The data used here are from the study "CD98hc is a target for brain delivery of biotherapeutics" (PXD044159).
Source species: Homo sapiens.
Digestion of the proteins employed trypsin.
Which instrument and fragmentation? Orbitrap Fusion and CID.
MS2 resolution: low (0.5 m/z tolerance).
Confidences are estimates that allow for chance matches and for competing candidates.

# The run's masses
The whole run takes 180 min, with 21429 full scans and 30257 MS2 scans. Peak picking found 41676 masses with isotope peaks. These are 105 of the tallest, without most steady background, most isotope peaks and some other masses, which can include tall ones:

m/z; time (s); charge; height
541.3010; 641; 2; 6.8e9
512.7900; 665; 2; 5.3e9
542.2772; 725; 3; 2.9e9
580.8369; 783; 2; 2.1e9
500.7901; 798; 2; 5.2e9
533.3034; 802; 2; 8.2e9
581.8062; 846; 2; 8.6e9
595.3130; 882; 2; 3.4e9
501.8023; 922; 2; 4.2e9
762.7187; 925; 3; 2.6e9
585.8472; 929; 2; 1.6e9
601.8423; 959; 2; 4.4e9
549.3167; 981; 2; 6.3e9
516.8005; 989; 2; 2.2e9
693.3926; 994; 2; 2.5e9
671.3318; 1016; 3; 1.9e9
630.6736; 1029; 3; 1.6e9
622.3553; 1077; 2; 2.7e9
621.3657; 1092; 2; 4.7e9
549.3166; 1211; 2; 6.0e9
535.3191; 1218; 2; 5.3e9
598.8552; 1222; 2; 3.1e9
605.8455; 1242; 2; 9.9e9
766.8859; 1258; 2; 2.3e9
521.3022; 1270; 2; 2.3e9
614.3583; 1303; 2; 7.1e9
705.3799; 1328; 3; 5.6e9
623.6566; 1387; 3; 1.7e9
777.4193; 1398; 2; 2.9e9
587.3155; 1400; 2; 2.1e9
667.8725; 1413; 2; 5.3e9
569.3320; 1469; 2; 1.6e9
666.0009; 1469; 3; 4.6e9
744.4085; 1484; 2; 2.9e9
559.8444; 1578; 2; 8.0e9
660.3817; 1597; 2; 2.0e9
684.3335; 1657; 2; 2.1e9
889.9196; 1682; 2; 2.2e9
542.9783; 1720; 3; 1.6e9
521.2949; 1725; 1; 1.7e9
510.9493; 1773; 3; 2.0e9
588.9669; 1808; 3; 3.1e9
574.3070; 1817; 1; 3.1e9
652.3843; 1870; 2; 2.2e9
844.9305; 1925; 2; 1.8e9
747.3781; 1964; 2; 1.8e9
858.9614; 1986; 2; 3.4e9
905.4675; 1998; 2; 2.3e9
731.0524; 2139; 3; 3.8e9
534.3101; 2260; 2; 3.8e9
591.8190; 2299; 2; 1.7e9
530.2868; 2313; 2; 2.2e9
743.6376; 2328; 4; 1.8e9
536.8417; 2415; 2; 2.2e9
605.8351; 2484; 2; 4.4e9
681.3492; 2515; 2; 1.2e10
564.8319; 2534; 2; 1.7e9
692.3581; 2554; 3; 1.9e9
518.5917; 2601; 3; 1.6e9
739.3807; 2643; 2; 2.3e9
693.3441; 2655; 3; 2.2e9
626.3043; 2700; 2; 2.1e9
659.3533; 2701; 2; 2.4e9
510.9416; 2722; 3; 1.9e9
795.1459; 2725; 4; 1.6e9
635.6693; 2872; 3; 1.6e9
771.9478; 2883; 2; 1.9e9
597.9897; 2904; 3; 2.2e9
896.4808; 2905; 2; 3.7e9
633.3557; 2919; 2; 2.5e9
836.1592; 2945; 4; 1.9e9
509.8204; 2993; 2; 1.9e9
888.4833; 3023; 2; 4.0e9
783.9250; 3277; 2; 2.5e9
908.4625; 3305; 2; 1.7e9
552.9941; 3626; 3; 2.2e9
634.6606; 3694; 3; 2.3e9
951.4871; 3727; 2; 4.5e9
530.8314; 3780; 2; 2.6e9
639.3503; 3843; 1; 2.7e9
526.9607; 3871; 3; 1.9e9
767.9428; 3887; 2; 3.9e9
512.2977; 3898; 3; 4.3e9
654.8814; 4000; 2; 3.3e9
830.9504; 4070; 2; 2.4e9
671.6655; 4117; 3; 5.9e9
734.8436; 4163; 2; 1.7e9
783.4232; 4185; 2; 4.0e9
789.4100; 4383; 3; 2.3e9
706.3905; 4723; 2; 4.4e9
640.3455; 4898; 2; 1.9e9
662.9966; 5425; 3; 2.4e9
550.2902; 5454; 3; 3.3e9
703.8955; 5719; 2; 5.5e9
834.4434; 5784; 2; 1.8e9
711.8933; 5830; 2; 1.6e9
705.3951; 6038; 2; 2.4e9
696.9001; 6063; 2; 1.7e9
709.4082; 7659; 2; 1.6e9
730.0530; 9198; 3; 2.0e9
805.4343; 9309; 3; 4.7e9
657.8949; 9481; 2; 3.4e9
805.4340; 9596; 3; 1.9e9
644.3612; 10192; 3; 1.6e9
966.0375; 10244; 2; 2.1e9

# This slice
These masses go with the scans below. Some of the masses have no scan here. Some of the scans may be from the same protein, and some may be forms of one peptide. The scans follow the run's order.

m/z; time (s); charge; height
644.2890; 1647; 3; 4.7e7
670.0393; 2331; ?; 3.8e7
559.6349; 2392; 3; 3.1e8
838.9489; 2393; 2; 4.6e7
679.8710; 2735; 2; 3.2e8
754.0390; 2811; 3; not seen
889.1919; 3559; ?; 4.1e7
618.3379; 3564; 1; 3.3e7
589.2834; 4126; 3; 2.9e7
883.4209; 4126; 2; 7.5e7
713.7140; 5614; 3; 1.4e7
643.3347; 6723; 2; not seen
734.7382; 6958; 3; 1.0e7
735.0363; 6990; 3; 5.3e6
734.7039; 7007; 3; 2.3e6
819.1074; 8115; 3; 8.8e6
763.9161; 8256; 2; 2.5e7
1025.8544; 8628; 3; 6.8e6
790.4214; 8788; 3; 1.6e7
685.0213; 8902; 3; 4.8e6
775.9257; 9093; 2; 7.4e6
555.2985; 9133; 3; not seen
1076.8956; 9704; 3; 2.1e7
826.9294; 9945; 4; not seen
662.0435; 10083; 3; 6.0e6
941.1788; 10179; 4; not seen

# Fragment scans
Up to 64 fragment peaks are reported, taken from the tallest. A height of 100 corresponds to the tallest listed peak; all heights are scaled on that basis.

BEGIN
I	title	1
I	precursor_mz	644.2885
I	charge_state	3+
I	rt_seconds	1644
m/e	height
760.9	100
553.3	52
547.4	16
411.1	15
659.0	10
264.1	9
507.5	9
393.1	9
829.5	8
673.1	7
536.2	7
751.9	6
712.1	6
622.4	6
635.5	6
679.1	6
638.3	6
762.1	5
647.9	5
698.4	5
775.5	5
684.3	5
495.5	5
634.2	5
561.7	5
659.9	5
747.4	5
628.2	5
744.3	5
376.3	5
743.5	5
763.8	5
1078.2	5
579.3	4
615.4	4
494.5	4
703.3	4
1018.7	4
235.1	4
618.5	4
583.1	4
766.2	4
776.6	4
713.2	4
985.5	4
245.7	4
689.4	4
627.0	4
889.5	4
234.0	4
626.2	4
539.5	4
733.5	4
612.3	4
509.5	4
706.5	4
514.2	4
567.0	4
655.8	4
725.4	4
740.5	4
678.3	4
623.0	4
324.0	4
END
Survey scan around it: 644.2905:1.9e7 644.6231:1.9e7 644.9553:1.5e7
Explained peaks: y1 = 376.3, b3-H2O = 393.1, b3 = 411.1, y10(3+) = 507.5, y2 = 536.2, y11-H2O(3+) = 547.4, y11(3+) = 553.3, y8(2+) = 647.9, y4 = 744.3, y10(2+) = 760.9, b6 = 766.2, y11(2+) = 829.5
First choice: SWHPEEFNC[Carbamidomethyl]AHC[Carbamidomethyl]K[TMT6plex]
Confidence: 0.99

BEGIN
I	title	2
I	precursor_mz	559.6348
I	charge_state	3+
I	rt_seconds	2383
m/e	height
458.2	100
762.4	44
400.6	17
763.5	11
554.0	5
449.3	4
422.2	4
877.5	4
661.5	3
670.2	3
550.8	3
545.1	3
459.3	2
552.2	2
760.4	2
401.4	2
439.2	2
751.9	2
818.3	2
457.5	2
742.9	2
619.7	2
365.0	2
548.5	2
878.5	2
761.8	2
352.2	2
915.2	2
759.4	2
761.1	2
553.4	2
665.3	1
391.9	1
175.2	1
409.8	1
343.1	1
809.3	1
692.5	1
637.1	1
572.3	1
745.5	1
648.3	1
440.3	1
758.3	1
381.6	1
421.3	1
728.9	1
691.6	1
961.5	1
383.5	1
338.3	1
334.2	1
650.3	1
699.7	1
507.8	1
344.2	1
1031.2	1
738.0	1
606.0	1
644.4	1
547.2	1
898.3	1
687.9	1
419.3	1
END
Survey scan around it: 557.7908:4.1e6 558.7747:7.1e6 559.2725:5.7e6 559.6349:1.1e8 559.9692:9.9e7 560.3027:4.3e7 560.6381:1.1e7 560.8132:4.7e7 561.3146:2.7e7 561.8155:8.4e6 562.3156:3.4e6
Explained peaks: b5(2+) = 400.6, y3-NH3 = 422.2, b6-H2O(2+) = 449.3, b6(2+) = 458.2, y4 = 552.2, b10-H2O(2+) = 661.5, b10(2+) = 670.2, y6 = 762.4, y6 iso1 = 763.5, y7 = 877.5, y7 iso1 = 878.5
First choice: [TMT6plex]-RQNGDDPLLTYR
Confidence: 0.99

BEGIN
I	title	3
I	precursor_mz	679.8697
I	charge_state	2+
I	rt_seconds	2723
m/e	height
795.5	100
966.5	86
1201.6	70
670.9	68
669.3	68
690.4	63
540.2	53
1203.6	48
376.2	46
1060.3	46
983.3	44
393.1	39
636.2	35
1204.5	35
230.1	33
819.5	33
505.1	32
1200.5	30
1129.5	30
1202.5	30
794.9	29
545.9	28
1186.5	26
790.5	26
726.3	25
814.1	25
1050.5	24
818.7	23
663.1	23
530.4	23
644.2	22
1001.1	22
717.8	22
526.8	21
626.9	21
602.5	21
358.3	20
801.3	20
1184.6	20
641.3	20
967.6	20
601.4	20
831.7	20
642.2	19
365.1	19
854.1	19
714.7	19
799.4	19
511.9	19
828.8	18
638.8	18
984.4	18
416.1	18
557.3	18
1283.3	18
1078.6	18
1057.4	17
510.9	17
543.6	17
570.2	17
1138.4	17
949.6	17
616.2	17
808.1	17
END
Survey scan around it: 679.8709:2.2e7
Explained peaks: no assignments
First choice: unknown

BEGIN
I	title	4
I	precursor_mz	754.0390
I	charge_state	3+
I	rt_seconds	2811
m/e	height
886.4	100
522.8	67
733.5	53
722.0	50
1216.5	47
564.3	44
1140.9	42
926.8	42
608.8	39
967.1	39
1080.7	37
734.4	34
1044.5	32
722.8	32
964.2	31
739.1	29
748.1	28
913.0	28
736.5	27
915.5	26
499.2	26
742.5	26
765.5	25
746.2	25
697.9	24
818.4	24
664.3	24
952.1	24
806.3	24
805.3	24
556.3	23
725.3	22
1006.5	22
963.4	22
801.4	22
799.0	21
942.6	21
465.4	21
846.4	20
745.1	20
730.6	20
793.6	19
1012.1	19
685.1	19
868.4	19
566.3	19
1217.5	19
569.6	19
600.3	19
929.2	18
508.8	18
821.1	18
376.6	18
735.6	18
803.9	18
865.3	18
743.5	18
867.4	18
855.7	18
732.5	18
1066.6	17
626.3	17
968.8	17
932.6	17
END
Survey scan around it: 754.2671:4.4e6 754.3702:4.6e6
Explained peaks: b8(2+) = 522.8, y10(2+) = 608.8, b4 = 664.3, y13(2+) = 730.6, prec-H2O(3+) = 748.1, b12(2+) = 765.5, y14(2+) = 799.0, b5 = 801.4, y7 = 846.4, b7 = 915.5, b15(2+) = 929.2, y8 = 1006.5, b8 = 1044.5, y10 = 1216.5, y10 iso1 = 1217.5
First choice: [TMT6plex]-TGIYHGGEPLC[Carbamidomethyl]DNVNTQR
Confidence: 0.90

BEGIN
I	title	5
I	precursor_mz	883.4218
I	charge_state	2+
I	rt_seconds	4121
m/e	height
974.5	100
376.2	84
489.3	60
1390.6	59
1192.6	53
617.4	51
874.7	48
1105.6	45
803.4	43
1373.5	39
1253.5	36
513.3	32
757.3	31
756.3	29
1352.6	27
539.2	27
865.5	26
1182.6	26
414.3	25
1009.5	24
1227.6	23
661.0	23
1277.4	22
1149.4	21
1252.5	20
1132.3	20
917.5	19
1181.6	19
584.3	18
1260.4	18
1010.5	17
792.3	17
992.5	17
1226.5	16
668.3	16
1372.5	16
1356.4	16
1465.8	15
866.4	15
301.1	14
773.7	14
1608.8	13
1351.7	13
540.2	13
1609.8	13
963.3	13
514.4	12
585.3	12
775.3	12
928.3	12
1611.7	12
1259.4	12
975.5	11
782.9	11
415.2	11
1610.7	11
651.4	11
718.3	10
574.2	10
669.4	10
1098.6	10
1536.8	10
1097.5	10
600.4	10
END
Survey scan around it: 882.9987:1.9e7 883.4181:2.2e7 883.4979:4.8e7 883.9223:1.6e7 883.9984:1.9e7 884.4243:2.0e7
Explained peaks: y1 = 376.2, y2 = 489.3, b5 = 574.2, y3-NH3 = 600.4, y3 = 617.4, y9(2+) = 661.0, y10(2+) = 718.3, b7-NH3 = 775.3, y11(2+) = 782.9, b7 = 792.3, y4 = 803.4, prec-H2O(2+) = 874.7, y5 = 917.5, b9 = 963.3, y6 = 974.5, y6 iso1 = 975.5, y7 = 1105.6, b10-NH3 = 1132.3, b10 = 1149.4, y8 = 1192.6, b11-H2O = 1259.4, b11-NH3 = 1260.4, b11 = 1277.4, b12-H2O = 1372.5, b12-NH3 = 1373.5, b12 = 1390.6
First choice: SNEDQSMGNWQIK[TMT6plex]
Confidence: 0.99

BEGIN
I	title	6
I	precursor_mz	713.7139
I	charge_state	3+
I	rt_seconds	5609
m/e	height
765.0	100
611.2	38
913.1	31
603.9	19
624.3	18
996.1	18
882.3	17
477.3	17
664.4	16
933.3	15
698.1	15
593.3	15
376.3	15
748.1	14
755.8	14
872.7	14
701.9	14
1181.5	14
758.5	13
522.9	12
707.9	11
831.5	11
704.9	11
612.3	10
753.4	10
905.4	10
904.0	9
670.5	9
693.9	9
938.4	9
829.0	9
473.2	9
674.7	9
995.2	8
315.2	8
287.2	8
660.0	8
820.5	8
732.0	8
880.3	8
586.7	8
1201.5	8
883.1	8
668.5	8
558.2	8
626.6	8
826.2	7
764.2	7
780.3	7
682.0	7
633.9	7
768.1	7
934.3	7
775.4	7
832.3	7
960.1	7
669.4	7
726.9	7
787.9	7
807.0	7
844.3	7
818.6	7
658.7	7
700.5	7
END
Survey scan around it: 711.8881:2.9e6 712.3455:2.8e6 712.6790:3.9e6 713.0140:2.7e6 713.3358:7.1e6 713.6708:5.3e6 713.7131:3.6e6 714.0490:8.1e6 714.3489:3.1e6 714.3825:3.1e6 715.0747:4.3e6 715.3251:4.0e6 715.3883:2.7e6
Explained peaks: b4 = 315.2, y1 = 376.3, y2 = 477.3, b8-H2O = 593.3, y8(2+) = 603.9, b8 = 611.2, b8 iso1 = 612.3, y3 = 624.3, b15(2+) = 693.9, y4 = 753.4, y11-H2O(2+) = 755.8, b16(2+) = 758.5, y11(2+) = 765.0, y13(2+) = 829.0, b18(2+) = 882.3, y15-H2O(2+) = 904.0, y15(2+) = 913.1, b11 = 933.3, b11 iso1 = 934.3
First choice: ATAAPAGAPPQPQDLEFTK[TMT6plex]
Confidence: 0.99

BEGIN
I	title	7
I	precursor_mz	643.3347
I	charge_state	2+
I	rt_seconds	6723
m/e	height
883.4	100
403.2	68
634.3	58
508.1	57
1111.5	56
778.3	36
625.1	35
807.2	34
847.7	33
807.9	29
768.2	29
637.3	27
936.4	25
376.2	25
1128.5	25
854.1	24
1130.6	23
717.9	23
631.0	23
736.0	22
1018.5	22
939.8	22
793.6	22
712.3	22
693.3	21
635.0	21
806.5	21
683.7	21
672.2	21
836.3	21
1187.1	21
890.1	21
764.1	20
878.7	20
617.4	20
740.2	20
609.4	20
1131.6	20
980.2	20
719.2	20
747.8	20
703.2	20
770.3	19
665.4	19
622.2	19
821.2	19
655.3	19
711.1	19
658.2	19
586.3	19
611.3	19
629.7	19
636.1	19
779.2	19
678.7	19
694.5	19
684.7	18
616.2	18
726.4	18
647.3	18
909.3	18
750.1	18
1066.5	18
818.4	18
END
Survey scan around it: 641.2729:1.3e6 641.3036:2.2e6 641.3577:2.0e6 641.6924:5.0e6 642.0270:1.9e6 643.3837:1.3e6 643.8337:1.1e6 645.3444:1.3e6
Explained peaks: y3 = 403.2, b2 = 508.1, prec-H2O(2+) = 634.3, b3-H2O = 637.3, b3 = 655.3, y6 = 778.3, y6 iso1 = 779.2, b5 = 883.4, b7 = 1111.5
First choice: [TMT6plex]-YDFIDLDR
Confidence: 0.90

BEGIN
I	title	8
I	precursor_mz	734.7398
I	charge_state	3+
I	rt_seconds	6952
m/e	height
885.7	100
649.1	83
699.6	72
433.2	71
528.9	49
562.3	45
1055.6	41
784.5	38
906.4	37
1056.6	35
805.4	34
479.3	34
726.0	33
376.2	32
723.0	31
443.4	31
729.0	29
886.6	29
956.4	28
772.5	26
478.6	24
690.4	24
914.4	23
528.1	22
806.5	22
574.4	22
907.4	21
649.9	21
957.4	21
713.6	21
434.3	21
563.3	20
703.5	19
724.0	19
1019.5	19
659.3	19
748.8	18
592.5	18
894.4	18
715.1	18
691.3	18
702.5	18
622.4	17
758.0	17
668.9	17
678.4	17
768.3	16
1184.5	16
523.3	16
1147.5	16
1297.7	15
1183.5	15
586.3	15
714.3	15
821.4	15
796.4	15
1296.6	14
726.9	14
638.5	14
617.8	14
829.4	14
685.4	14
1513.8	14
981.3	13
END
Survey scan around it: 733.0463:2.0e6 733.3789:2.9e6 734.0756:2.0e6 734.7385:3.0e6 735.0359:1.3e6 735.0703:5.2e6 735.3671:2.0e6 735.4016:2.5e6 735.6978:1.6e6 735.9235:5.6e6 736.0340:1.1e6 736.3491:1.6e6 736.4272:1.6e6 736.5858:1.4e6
Explained peaks: y1 = 376.2, y2 = 433.2, y2 iso1 = 434.3, b7(2+) = 443.4, b8(2+) = 478.6, b9(2+) = 528.1, y3 = 562.3, y3 iso1 = 563.3, y8(2+) = 574.4, b10(2+) = 592.5, b11(2+) = 649.1, b5 or y10(2+) = 659.3, y4 = 690.4, b12(2+) = 699.6, prec-H2O(3+) = 729.0, y12(2+) or b6 = 772.5, y5 = 805.4, y5 iso1 = 806.5, b14(2+) = 821.4, b15(2+) = 885.7, y15(2+) = 894.4, y6 = 906.4, y6 iso1 = 907.4, b8 = 956.4, b8 iso1 = 957.4, y7 = 1019.5, b9 = 1055.6, y8 = 1147.5, b10 = 1183.5, b11 = 1296.6
First choice: [TMT6plex]-DAGEGLLAVQITDQEGK[TMT6plex]
Confidence: 0.99

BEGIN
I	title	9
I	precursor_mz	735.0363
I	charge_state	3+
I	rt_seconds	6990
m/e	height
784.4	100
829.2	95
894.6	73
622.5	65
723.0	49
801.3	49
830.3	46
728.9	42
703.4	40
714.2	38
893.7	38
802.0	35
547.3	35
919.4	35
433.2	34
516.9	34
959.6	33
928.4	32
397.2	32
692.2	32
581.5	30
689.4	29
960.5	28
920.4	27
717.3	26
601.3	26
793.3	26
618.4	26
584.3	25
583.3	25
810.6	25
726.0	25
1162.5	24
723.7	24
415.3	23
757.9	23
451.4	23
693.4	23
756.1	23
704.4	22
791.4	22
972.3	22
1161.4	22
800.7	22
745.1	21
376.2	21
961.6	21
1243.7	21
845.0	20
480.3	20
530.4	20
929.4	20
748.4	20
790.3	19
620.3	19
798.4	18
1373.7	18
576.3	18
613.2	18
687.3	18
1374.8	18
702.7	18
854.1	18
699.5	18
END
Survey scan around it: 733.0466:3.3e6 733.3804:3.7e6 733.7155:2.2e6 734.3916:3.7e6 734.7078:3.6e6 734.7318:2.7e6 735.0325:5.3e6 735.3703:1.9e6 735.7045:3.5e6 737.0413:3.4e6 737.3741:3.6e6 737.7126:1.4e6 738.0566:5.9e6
Explained peaks: b3 = 576.3, b8(2+) or y14(3+) = 581.5, b10(2+) = 687.3, b4 = 689.4, b11(2+) = 756.1, y12(2+) = 757.9, b5 = 790.3, b13(2+) = 893.7, b6 = 919.4, b8 = 1161.4, b10 = 1373.7, b10 iso1 = 1374.8
First choice: [TMT6plex]-MTNLTELELVHC[Carbamidomethyl]DLER[Deamidated]
Confidence: 0.85

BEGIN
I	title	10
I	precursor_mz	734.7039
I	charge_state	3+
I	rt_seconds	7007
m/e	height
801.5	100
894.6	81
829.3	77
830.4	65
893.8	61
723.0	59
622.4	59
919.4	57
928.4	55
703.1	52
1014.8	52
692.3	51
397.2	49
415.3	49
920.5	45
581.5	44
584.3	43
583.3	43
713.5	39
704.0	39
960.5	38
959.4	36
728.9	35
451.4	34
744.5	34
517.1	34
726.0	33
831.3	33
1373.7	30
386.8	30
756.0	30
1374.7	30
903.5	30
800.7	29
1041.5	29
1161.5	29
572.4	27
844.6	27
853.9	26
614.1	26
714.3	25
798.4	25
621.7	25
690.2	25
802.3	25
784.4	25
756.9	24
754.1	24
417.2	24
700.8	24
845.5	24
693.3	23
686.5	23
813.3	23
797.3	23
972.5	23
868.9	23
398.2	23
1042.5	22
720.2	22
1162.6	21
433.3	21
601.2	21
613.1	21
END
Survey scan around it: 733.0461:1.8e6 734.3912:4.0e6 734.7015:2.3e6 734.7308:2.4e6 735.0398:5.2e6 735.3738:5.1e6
Against scan 9, the neutral mass is about 1.00 Da lighter. Shared peaks include that scan's b6, b8, b10, b11(2+) and b13(2+).
Explained peaks: y6(2+) = 415.3, y3 = 417.2, b8-H2O(2+) = 572.4, b8(2+) = 581.5, y5 = 692.3, y5 iso1 = 693.3, prec-H2O(3+) = 728.9, b11(2+) = 756.0, y6 = 829.3, b13(2+) = 893.8, b6 = 919.4, y7 = 928.4, b15(2+) = 1014.8, y8 = 1041.5, y8 iso1 = 1042.5, b8 = 1161.5, b8 iso1 = 1162.6, b10 = 1373.7, b10 iso1 = 1374.7
First choice: [TMT6plex]-MTNLTELELVHC[Carbamidomethyl]DLER
Confidence: 0.98

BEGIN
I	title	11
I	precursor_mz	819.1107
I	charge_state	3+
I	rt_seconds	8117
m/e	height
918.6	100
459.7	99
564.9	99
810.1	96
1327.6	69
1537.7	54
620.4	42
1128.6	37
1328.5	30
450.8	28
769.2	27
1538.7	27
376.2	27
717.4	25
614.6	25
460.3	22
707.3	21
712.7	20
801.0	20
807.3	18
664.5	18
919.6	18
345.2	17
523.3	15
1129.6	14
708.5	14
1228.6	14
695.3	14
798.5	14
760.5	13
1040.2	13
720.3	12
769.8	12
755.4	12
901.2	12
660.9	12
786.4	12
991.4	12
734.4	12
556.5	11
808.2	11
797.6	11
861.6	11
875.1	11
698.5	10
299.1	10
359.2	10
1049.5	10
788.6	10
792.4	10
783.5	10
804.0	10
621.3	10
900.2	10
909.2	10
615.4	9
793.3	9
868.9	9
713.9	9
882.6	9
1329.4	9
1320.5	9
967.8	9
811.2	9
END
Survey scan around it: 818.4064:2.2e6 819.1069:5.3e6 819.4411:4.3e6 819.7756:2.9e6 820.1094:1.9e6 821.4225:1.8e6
Explained peaks: y1-NH3 = 359.2, y1 = 376.2, y6(2+) = 459.7, y2 = 523.3, y8(2+) = 564.9, y9(2+) or b11(2+) = 614.6, y3 = 620.4, y3 iso1 = 621.3, b12(2+) = 664.5, y4 = 707.3, b13(2+) = 712.7, b7 = 734.4, b14-H2O(2+) = 760.5, b14(2+) = 769.8, y13(2+) = 861.6, b16(2+) = 875.1, y6 or b17(2+) = 918.6, y8 = 1128.6, y8 iso1 = 1129.6, b11 = 1228.6, b12 = 1327.6, b12 iso1 = 1328.5, b14 = 1537.7, b14 iso1 = 1538.7
First choice: GLHVVEVTYDDVPIPNSPFK[TMT6plex]
Confidence: 0.90

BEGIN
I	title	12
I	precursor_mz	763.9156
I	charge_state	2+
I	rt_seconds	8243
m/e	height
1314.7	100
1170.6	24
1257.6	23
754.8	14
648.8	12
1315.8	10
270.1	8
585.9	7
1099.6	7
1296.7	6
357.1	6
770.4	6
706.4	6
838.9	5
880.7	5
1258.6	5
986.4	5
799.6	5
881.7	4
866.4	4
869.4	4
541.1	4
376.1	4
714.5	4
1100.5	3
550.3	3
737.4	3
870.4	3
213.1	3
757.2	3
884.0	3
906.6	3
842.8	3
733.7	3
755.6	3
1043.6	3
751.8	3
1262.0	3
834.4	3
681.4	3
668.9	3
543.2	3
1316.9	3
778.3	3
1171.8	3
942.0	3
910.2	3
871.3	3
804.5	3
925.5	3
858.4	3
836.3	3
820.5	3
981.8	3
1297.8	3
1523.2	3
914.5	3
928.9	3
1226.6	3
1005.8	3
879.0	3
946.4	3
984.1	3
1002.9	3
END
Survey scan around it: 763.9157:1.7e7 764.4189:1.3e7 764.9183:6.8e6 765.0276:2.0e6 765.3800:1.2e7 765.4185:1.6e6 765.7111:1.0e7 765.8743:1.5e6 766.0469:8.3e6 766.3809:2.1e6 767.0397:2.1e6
Explained peaks: y2 = 213.1, y3 = 270.1, y4 = 357.1, y6 = 541.1, b3 = 543.2, prec-H2O(2+) = 754.8, b6 = 770.4, b8 = 986.4, b9 = 1099.6, b9 iso1 = 1100.5, b10 = 1170.6, b10 iso1 = 1171.8, y13 = 1226.6, b11 = 1257.6, b11 iso1 = 1258.6, b12-H2O = 1296.7, b12-H2O iso1 = 1297.8, b12 = 1314.7, b12 iso1 = 1315.8
First choice: [TMT6plex]-AELGGISELASGPP
Confidence: 0.99

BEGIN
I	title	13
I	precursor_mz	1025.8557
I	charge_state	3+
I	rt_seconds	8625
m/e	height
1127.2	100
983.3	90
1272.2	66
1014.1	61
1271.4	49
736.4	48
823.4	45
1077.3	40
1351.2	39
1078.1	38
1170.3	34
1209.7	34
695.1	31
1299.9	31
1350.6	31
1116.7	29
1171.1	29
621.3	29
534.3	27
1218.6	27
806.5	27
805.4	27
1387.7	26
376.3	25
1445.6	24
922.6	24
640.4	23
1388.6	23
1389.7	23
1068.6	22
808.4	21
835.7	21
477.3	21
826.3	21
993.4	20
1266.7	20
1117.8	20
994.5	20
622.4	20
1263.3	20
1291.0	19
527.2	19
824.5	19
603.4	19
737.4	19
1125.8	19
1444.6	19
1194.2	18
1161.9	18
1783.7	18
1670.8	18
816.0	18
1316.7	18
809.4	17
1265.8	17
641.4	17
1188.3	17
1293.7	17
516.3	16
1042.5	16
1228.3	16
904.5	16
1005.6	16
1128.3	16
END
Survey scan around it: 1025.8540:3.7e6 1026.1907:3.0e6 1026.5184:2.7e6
Explained peaks: y1 = 376.3, y2 = 477.3, y3-H2O = 516.3, b6 = 527.2, y3 = 534.3, y4-H2O = 603.4, y4 = 621.3, b7 = 640.4, y5 = 736.4, y5 iso1 = 737.4, y6-H2O = 805.4, b9-H2O = 808.4, y15(2+) = 816.0, y6 = 823.4, y6 iso1 = 824.5, b9 = 826.3, y16-H2O(2+) or b18(2+) = 835.7, y7-H2O = 904.5, y7 = 922.6, b23(2+) = 1077.3, y21-H2O(2+) = 1116.7, y21(2+) = 1125.8, b24(2+) = 1127.2, b25(2+) = 1170.3, y23-H2O(2+) = 1209.7, y23(2+) or y10-NH3 = 1218.6, b26(2+) = 1228.3, b27(2+) = 1271.4, b28(2+) = 1299.9, b29(2+) = 1350.6, y12-H2O or y27-NH3(2+) = 1387.7, b15 = 1445.6, b18 = 1670.8, b19 = 1783.7
First choice: VGEAGLLSVDC[Carbamidomethyl]SEAGPGALGLEAVSDSGTK[TMT6plex]
Confidence: 0.90

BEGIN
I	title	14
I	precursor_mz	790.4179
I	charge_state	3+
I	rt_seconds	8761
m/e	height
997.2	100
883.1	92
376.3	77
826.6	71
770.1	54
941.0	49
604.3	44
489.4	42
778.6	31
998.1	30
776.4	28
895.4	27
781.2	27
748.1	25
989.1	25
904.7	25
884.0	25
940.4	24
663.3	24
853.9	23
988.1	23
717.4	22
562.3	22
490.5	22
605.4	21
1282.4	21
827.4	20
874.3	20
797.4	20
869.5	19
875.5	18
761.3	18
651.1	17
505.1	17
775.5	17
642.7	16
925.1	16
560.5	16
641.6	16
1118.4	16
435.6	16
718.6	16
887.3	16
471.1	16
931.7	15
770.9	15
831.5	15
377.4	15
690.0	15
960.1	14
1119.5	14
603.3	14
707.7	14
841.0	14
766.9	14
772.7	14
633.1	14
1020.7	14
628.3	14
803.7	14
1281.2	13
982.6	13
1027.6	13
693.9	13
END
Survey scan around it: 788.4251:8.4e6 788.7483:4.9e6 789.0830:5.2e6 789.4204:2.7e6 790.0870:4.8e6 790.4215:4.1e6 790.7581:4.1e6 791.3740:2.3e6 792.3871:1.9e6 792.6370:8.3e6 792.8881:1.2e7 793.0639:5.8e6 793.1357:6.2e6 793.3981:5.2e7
Explained peaks: y1 = 376.3, y1 iso1 = 377.4, y2 = 489.4, y3 = 604.3, y3 iso1 = 605.4, b8(2+) = 641.6, y4 = 717.4, y10(2+) = 748.1, b4 = 761.3, b10(2+) = 770.1, b11(2+) = 826.6, b12(2+) = 883.1, b13(2+) = 940.4, b14(2+) = 997.2, b7 = 1118.4
First choice: [TMT6plex]-M[Oxidation]QQQLDEYQELLDIK[TMT6plex] with an M+1 precursor
Confidence: 0.80

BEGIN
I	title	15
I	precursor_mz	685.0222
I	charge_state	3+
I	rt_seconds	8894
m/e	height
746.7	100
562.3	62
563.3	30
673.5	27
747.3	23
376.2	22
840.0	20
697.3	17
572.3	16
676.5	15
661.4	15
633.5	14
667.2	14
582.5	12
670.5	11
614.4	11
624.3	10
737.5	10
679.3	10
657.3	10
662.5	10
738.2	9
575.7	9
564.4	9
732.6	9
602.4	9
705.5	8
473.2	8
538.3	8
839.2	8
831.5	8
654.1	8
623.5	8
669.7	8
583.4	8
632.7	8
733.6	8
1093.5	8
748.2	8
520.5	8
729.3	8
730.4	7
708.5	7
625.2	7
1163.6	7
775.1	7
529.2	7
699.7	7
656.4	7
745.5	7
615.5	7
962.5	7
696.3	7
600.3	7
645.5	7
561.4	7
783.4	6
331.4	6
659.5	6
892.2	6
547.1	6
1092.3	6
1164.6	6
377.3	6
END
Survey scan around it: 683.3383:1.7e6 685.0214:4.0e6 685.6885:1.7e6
Explained peaks: y1 = 376.2, y1 iso1 = 377.3, y2 = 562.3, y2 iso1 = 563.3, a5 or y8-H2O(2+) = 572.3, b10(2+) = 582.5, b5 = 600.3, y3 = 661.4, prec-H2O(3+) = 679.3, b12(2+) = 697.3, b6 = 729.3, b13-H2O(2+) = 737.5, b13(2+) = 746.7, b14(2+) = 839.2, b7 = 892.2, y14(2+) = 962.5, b9 = 1092.3, b10 = 1163.6, b10 iso1 = 1164.6
First choice: EPLMEEYSIATQVWK[TMT6plex]
Confidence: 0.99

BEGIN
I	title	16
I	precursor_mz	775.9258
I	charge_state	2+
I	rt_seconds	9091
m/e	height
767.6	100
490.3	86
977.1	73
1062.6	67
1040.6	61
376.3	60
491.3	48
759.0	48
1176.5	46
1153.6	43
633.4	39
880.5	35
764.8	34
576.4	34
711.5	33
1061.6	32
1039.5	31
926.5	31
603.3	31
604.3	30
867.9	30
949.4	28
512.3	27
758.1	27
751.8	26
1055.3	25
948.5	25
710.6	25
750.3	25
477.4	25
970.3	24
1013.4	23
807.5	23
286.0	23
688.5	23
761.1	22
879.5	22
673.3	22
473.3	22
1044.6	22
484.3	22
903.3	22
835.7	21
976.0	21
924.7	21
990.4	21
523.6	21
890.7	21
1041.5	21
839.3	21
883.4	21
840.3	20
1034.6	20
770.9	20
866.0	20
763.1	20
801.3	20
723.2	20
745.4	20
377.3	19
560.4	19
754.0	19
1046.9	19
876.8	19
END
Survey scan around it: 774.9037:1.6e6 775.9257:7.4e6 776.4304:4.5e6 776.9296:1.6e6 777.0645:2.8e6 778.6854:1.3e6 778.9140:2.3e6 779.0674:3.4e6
Explained peaks: b3 = 286.0, y1 = 376.3, y1 iso1 = 377.3, y2-NH3 = 473.3, a5 = 484.3, y2 = 490.3, b5 = 512.3, y3 = 603.3, y8(2+) = 633.4, y4 = 750.3, b7 = 801.3, y5 = 879.5, b8 = 948.5, y6 = 1039.5, b9 = 1061.6
First choice: DGIILC[Carbamidomethyl]EFINK[TMT6plex]
Confidence: 0.99

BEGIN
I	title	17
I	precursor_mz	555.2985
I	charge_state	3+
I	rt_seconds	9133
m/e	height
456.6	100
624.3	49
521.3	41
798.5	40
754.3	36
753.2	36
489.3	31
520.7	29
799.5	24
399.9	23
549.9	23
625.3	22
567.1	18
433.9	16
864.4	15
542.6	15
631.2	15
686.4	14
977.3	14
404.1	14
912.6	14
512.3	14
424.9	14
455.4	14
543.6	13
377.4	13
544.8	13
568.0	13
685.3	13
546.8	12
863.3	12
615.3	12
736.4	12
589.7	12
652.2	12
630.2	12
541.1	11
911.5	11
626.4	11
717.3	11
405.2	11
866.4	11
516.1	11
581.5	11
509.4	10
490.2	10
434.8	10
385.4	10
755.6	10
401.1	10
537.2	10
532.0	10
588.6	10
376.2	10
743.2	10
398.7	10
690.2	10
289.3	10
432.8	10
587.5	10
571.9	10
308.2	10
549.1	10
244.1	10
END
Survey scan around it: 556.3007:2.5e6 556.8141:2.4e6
Explained peaks: y2 = 289.3, y6(2+) = 377.4, y3 = 404.1, y7(2+) = 433.9, b6(2+) = 456.6, b7(2+) = 521.3, y4 = 567.1, y5 = 624.3, y5 iso1 = 625.3, b4 = 685.3, y6 = 753.2, b5 = 798.5, b5 iso1 = 799.5, y7 = 866.4, b6 = 911.5
First choice: [TMT6plex]-ILDNLLEGYDNR
Confidence: 0.99

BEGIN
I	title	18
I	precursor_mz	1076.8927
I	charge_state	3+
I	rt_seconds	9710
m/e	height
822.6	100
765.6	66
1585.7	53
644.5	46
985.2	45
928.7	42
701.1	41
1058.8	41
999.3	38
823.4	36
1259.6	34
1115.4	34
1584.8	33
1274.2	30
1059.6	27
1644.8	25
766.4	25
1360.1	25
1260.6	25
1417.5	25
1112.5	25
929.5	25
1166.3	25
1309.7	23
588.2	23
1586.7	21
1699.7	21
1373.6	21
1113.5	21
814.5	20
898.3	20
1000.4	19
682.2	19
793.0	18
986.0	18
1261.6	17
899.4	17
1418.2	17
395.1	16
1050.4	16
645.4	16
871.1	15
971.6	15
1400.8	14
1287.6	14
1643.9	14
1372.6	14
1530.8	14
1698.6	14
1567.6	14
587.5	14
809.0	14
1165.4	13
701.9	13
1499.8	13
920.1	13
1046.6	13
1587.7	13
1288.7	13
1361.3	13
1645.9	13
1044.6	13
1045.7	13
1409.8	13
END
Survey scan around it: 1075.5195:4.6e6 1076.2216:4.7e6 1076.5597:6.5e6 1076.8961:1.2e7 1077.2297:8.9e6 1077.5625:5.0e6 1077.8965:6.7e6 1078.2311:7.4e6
Explained peaks: y3 = 395.1, b1 = 587.5, b7(2+) = 644.5, y6 = 682.2, b8(2+) = 701.1, b9(2+) = 765.6, y14(2+) = 793.0, y8 = 898.3, b12-H2O(2+) = 920.1, b12(2+) = 928.7, y17(2+) = 971.6, b13(2+) = 985.2, y9 = 999.3, y9 iso1 = 1000.4, b14(2+) = 1058.8, y10 = 1112.5, y10 iso1 = 1113.5, b15(2+) = 1115.4, b16(2+) = 1166.3, y11 = 1259.6, y11 iso1 = 1260.6, b18(2+) = 1274.2, b7 = 1287.6, b7 iso1 = 1288.7, b19(2+) = 1309.7, b20(2+) = 1360.1, y12 = 1372.6, b8 = 1400.8, b21(2+) = 1417.5, y14 = 1584.8, b10 = 1644.8, b10 iso1 = 1645.9, y15 = 1699.7
First choice: [TMT6plex]-K[TMT6plex]LSEEEILEN[Deamidated]PDLFLTSEATDYGR
Confidence: 0.40
Not ruled out: [TMT6plex]-K[TMT6plex]LSEEEILENPDLFLTSEATDYGR with an M+1 precursor, 0.10

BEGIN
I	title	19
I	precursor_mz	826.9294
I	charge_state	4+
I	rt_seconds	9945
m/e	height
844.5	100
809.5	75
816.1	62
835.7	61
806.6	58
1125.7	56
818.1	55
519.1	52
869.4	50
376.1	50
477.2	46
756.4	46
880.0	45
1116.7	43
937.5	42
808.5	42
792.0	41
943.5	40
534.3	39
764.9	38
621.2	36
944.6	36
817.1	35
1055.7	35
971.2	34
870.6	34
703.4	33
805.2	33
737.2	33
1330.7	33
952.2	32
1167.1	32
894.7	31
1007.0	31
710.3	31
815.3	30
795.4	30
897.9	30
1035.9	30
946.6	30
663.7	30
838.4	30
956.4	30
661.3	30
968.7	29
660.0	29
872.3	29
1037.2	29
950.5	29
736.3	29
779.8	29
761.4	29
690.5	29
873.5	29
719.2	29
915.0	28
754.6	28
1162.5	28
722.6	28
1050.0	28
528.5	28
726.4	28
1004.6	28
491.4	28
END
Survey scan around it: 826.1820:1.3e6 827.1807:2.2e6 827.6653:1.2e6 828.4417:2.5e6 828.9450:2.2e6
Compared with scan 13, the neutral mass is about 229.14 Da heavier. Shared peaks include that scan's y1, y2, y3, y4, y5, y15(2+) and y21(2+). Moved by the same mass: that scan's b6 to 756.4, b7 to 869.4, b9 to 1055.7.
Explained peaks: y1 = 376.1, y2 = 477.2, b9(2+) = 528.5, y3 = 534.3, y4 = 621.2, y5-NH3 = 719.2, y5 = 736.3, b6 = 756.4, y15(2+) = 816.1, y16(2+) = 844.5, b7 = 869.4, b7 iso1 = 870.6, y17(2+) = 880.0, b17(2+) = 915.0, b18(2+) = 950.5, b8 = 956.4, b19(2+) = 1007.0, b20(2+) = 1035.9, b9 = 1055.7, y21(2+) = 1125.7, b11 = 1330.7
First choice: [TMT6plex]-VGEAGLLSVDC[Carbamidomethyl]SEAGPGALGLEAVSDSGTK[TMT6plex]
Confidence: 0.99

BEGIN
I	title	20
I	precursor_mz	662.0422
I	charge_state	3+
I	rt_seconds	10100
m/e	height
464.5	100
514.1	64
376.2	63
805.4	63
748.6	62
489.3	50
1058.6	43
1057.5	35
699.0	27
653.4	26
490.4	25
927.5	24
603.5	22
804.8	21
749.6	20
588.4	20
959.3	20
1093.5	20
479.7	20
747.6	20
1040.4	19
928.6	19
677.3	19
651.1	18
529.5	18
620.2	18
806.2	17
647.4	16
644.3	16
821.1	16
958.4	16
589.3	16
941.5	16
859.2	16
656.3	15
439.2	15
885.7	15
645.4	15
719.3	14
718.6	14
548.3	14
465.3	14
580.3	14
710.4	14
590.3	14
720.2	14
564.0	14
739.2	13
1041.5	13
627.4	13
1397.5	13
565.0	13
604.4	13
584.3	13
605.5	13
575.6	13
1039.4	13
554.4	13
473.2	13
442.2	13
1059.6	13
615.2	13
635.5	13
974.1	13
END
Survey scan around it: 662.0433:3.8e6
Explained peaks: y1 = 376.2, y2 = 489.3, y3-H2O = 584.3, y9(2+) = 588.4, prec-H2O(3+) = 656.3, y11(2+) = 710.4, b12(2+) = 748.6, b13(2+) = 805.4, b8 = 1093.5
First choice: [TMT6plex]-TAYLMGLNSSDLLK[TMT6plex]
Confidence: 0.98

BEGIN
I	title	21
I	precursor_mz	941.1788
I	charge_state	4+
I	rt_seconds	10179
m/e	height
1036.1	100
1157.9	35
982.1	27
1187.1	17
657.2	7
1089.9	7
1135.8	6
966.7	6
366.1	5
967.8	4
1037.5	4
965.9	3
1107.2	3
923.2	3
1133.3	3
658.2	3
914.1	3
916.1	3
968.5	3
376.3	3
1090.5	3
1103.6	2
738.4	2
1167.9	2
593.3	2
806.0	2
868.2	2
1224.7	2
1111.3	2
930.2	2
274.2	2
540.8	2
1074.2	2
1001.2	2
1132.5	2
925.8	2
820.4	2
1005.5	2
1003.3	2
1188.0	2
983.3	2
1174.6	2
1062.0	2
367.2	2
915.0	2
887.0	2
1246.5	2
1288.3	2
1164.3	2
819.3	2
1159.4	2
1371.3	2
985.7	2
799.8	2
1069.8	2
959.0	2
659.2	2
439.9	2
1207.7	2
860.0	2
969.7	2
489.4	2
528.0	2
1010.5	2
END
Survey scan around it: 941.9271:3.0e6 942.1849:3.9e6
Explained peaks: no assignments
First choice: no reliable match

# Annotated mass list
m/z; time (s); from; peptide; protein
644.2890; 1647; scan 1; SWHPEEFNC[Carbamidomethyl]AHC[Carbamidomethyl]K[TMT6plex]; PDLIM5
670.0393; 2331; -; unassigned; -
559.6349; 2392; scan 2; [TMT6plex]-RQNGDDPLLTYR; LMNA
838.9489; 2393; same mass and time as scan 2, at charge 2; [TMT6plex]-RQNGDDPLLTYR; LMNA
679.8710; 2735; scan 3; unassigned; -
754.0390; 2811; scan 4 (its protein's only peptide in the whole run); [TMT6plex]-TGIYHGGEPLC[Carbamidomethyl]DNVNTQR; PIK3CA (rests on one peptide)
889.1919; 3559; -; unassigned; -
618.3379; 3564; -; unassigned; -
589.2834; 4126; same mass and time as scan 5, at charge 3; SNEDQSMGNWQIK[TMT6plex]; LMNA
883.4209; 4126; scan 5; SNEDQSMGNWQIK[TMT6plex]; LMNA
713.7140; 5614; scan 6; ATAAPAGAPPQPQDLEFTK[TMT6plex]; UQCRC2
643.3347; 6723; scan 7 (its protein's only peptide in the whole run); [TMT6plex]-YDFIDLDR; DPP8 (rests on one peptide)
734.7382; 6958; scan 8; [TMT6plex]-DAGEGLLAVQITDQEGK[TMT6plex]; FLNB
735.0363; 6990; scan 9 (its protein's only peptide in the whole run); [TMT6plex]-MTNLTELELVHC[Carbamidomethyl]DLER[Deamidated]; LRRC8C (rests on one peptide)
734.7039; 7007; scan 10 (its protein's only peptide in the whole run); [TMT6plex]-MTNLTELELVHC[Carbamidomethyl]DLER; LRRC8C (rests on one peptide)
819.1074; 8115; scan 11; GLHVVEVTYDDVPIPNSPFK[TMT6plex]; FLNB
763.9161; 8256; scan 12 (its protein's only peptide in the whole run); [TMT6plex]-AELGGISELASGPP; SLC41A3 (or a close relative) (rests on one peptide)
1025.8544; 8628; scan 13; VGEAGLLSVDC[Carbamidomethyl]SEAGPGALGLEAVSDSGTK[TMT6plex]; FLNB
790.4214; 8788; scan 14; [TMT6plex]-M[Oxidation]QQQLDEYQELLDIK[TMT6plex] with an M+1 precursor (uncertain); LMNA, if the peptide is right
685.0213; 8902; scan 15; EPLMEEYSIATQVWK[TMT6plex]; AMPD2
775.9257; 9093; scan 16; DGIILC[Carbamidomethyl]EFINK[TMT6plex]; CNN1
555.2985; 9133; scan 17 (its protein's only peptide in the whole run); [TMT6plex]-ILDNLLEGYDNR; GABRA6 (rests on one peptide)
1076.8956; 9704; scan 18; [TMT6plex]-K[TMT6plex]LSEEEILEN[Deamidated]PDLFLTSEATDYGR (only a guess); RCN2, if the peptide is right
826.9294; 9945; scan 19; [TMT6plex]-VGEAGLLSVDC[Carbamidomethyl]SEAGPGALGLEAVSDSGTK[TMT6plex]; FLNB
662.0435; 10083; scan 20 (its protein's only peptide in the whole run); [TMT6plex]-TAYLMGLNSSDLLK[TMT6plex]; MYH3 (rests on one peptide)
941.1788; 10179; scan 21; unassigned; -

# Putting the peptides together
- Scans 2 and 5: 2 peptides of Prelamin-A/C (LMNA, P02545). These scans cover residues 458-482 of its 664 residues. Scan 14 may belong here too.
- Scans 8, 11, 13 and 19: 3 peptides of Filamin-B (FLNB, O75369). These scans cover residues 1148-1177, 1300-1319 and 1546-1562 of its 2602 residues.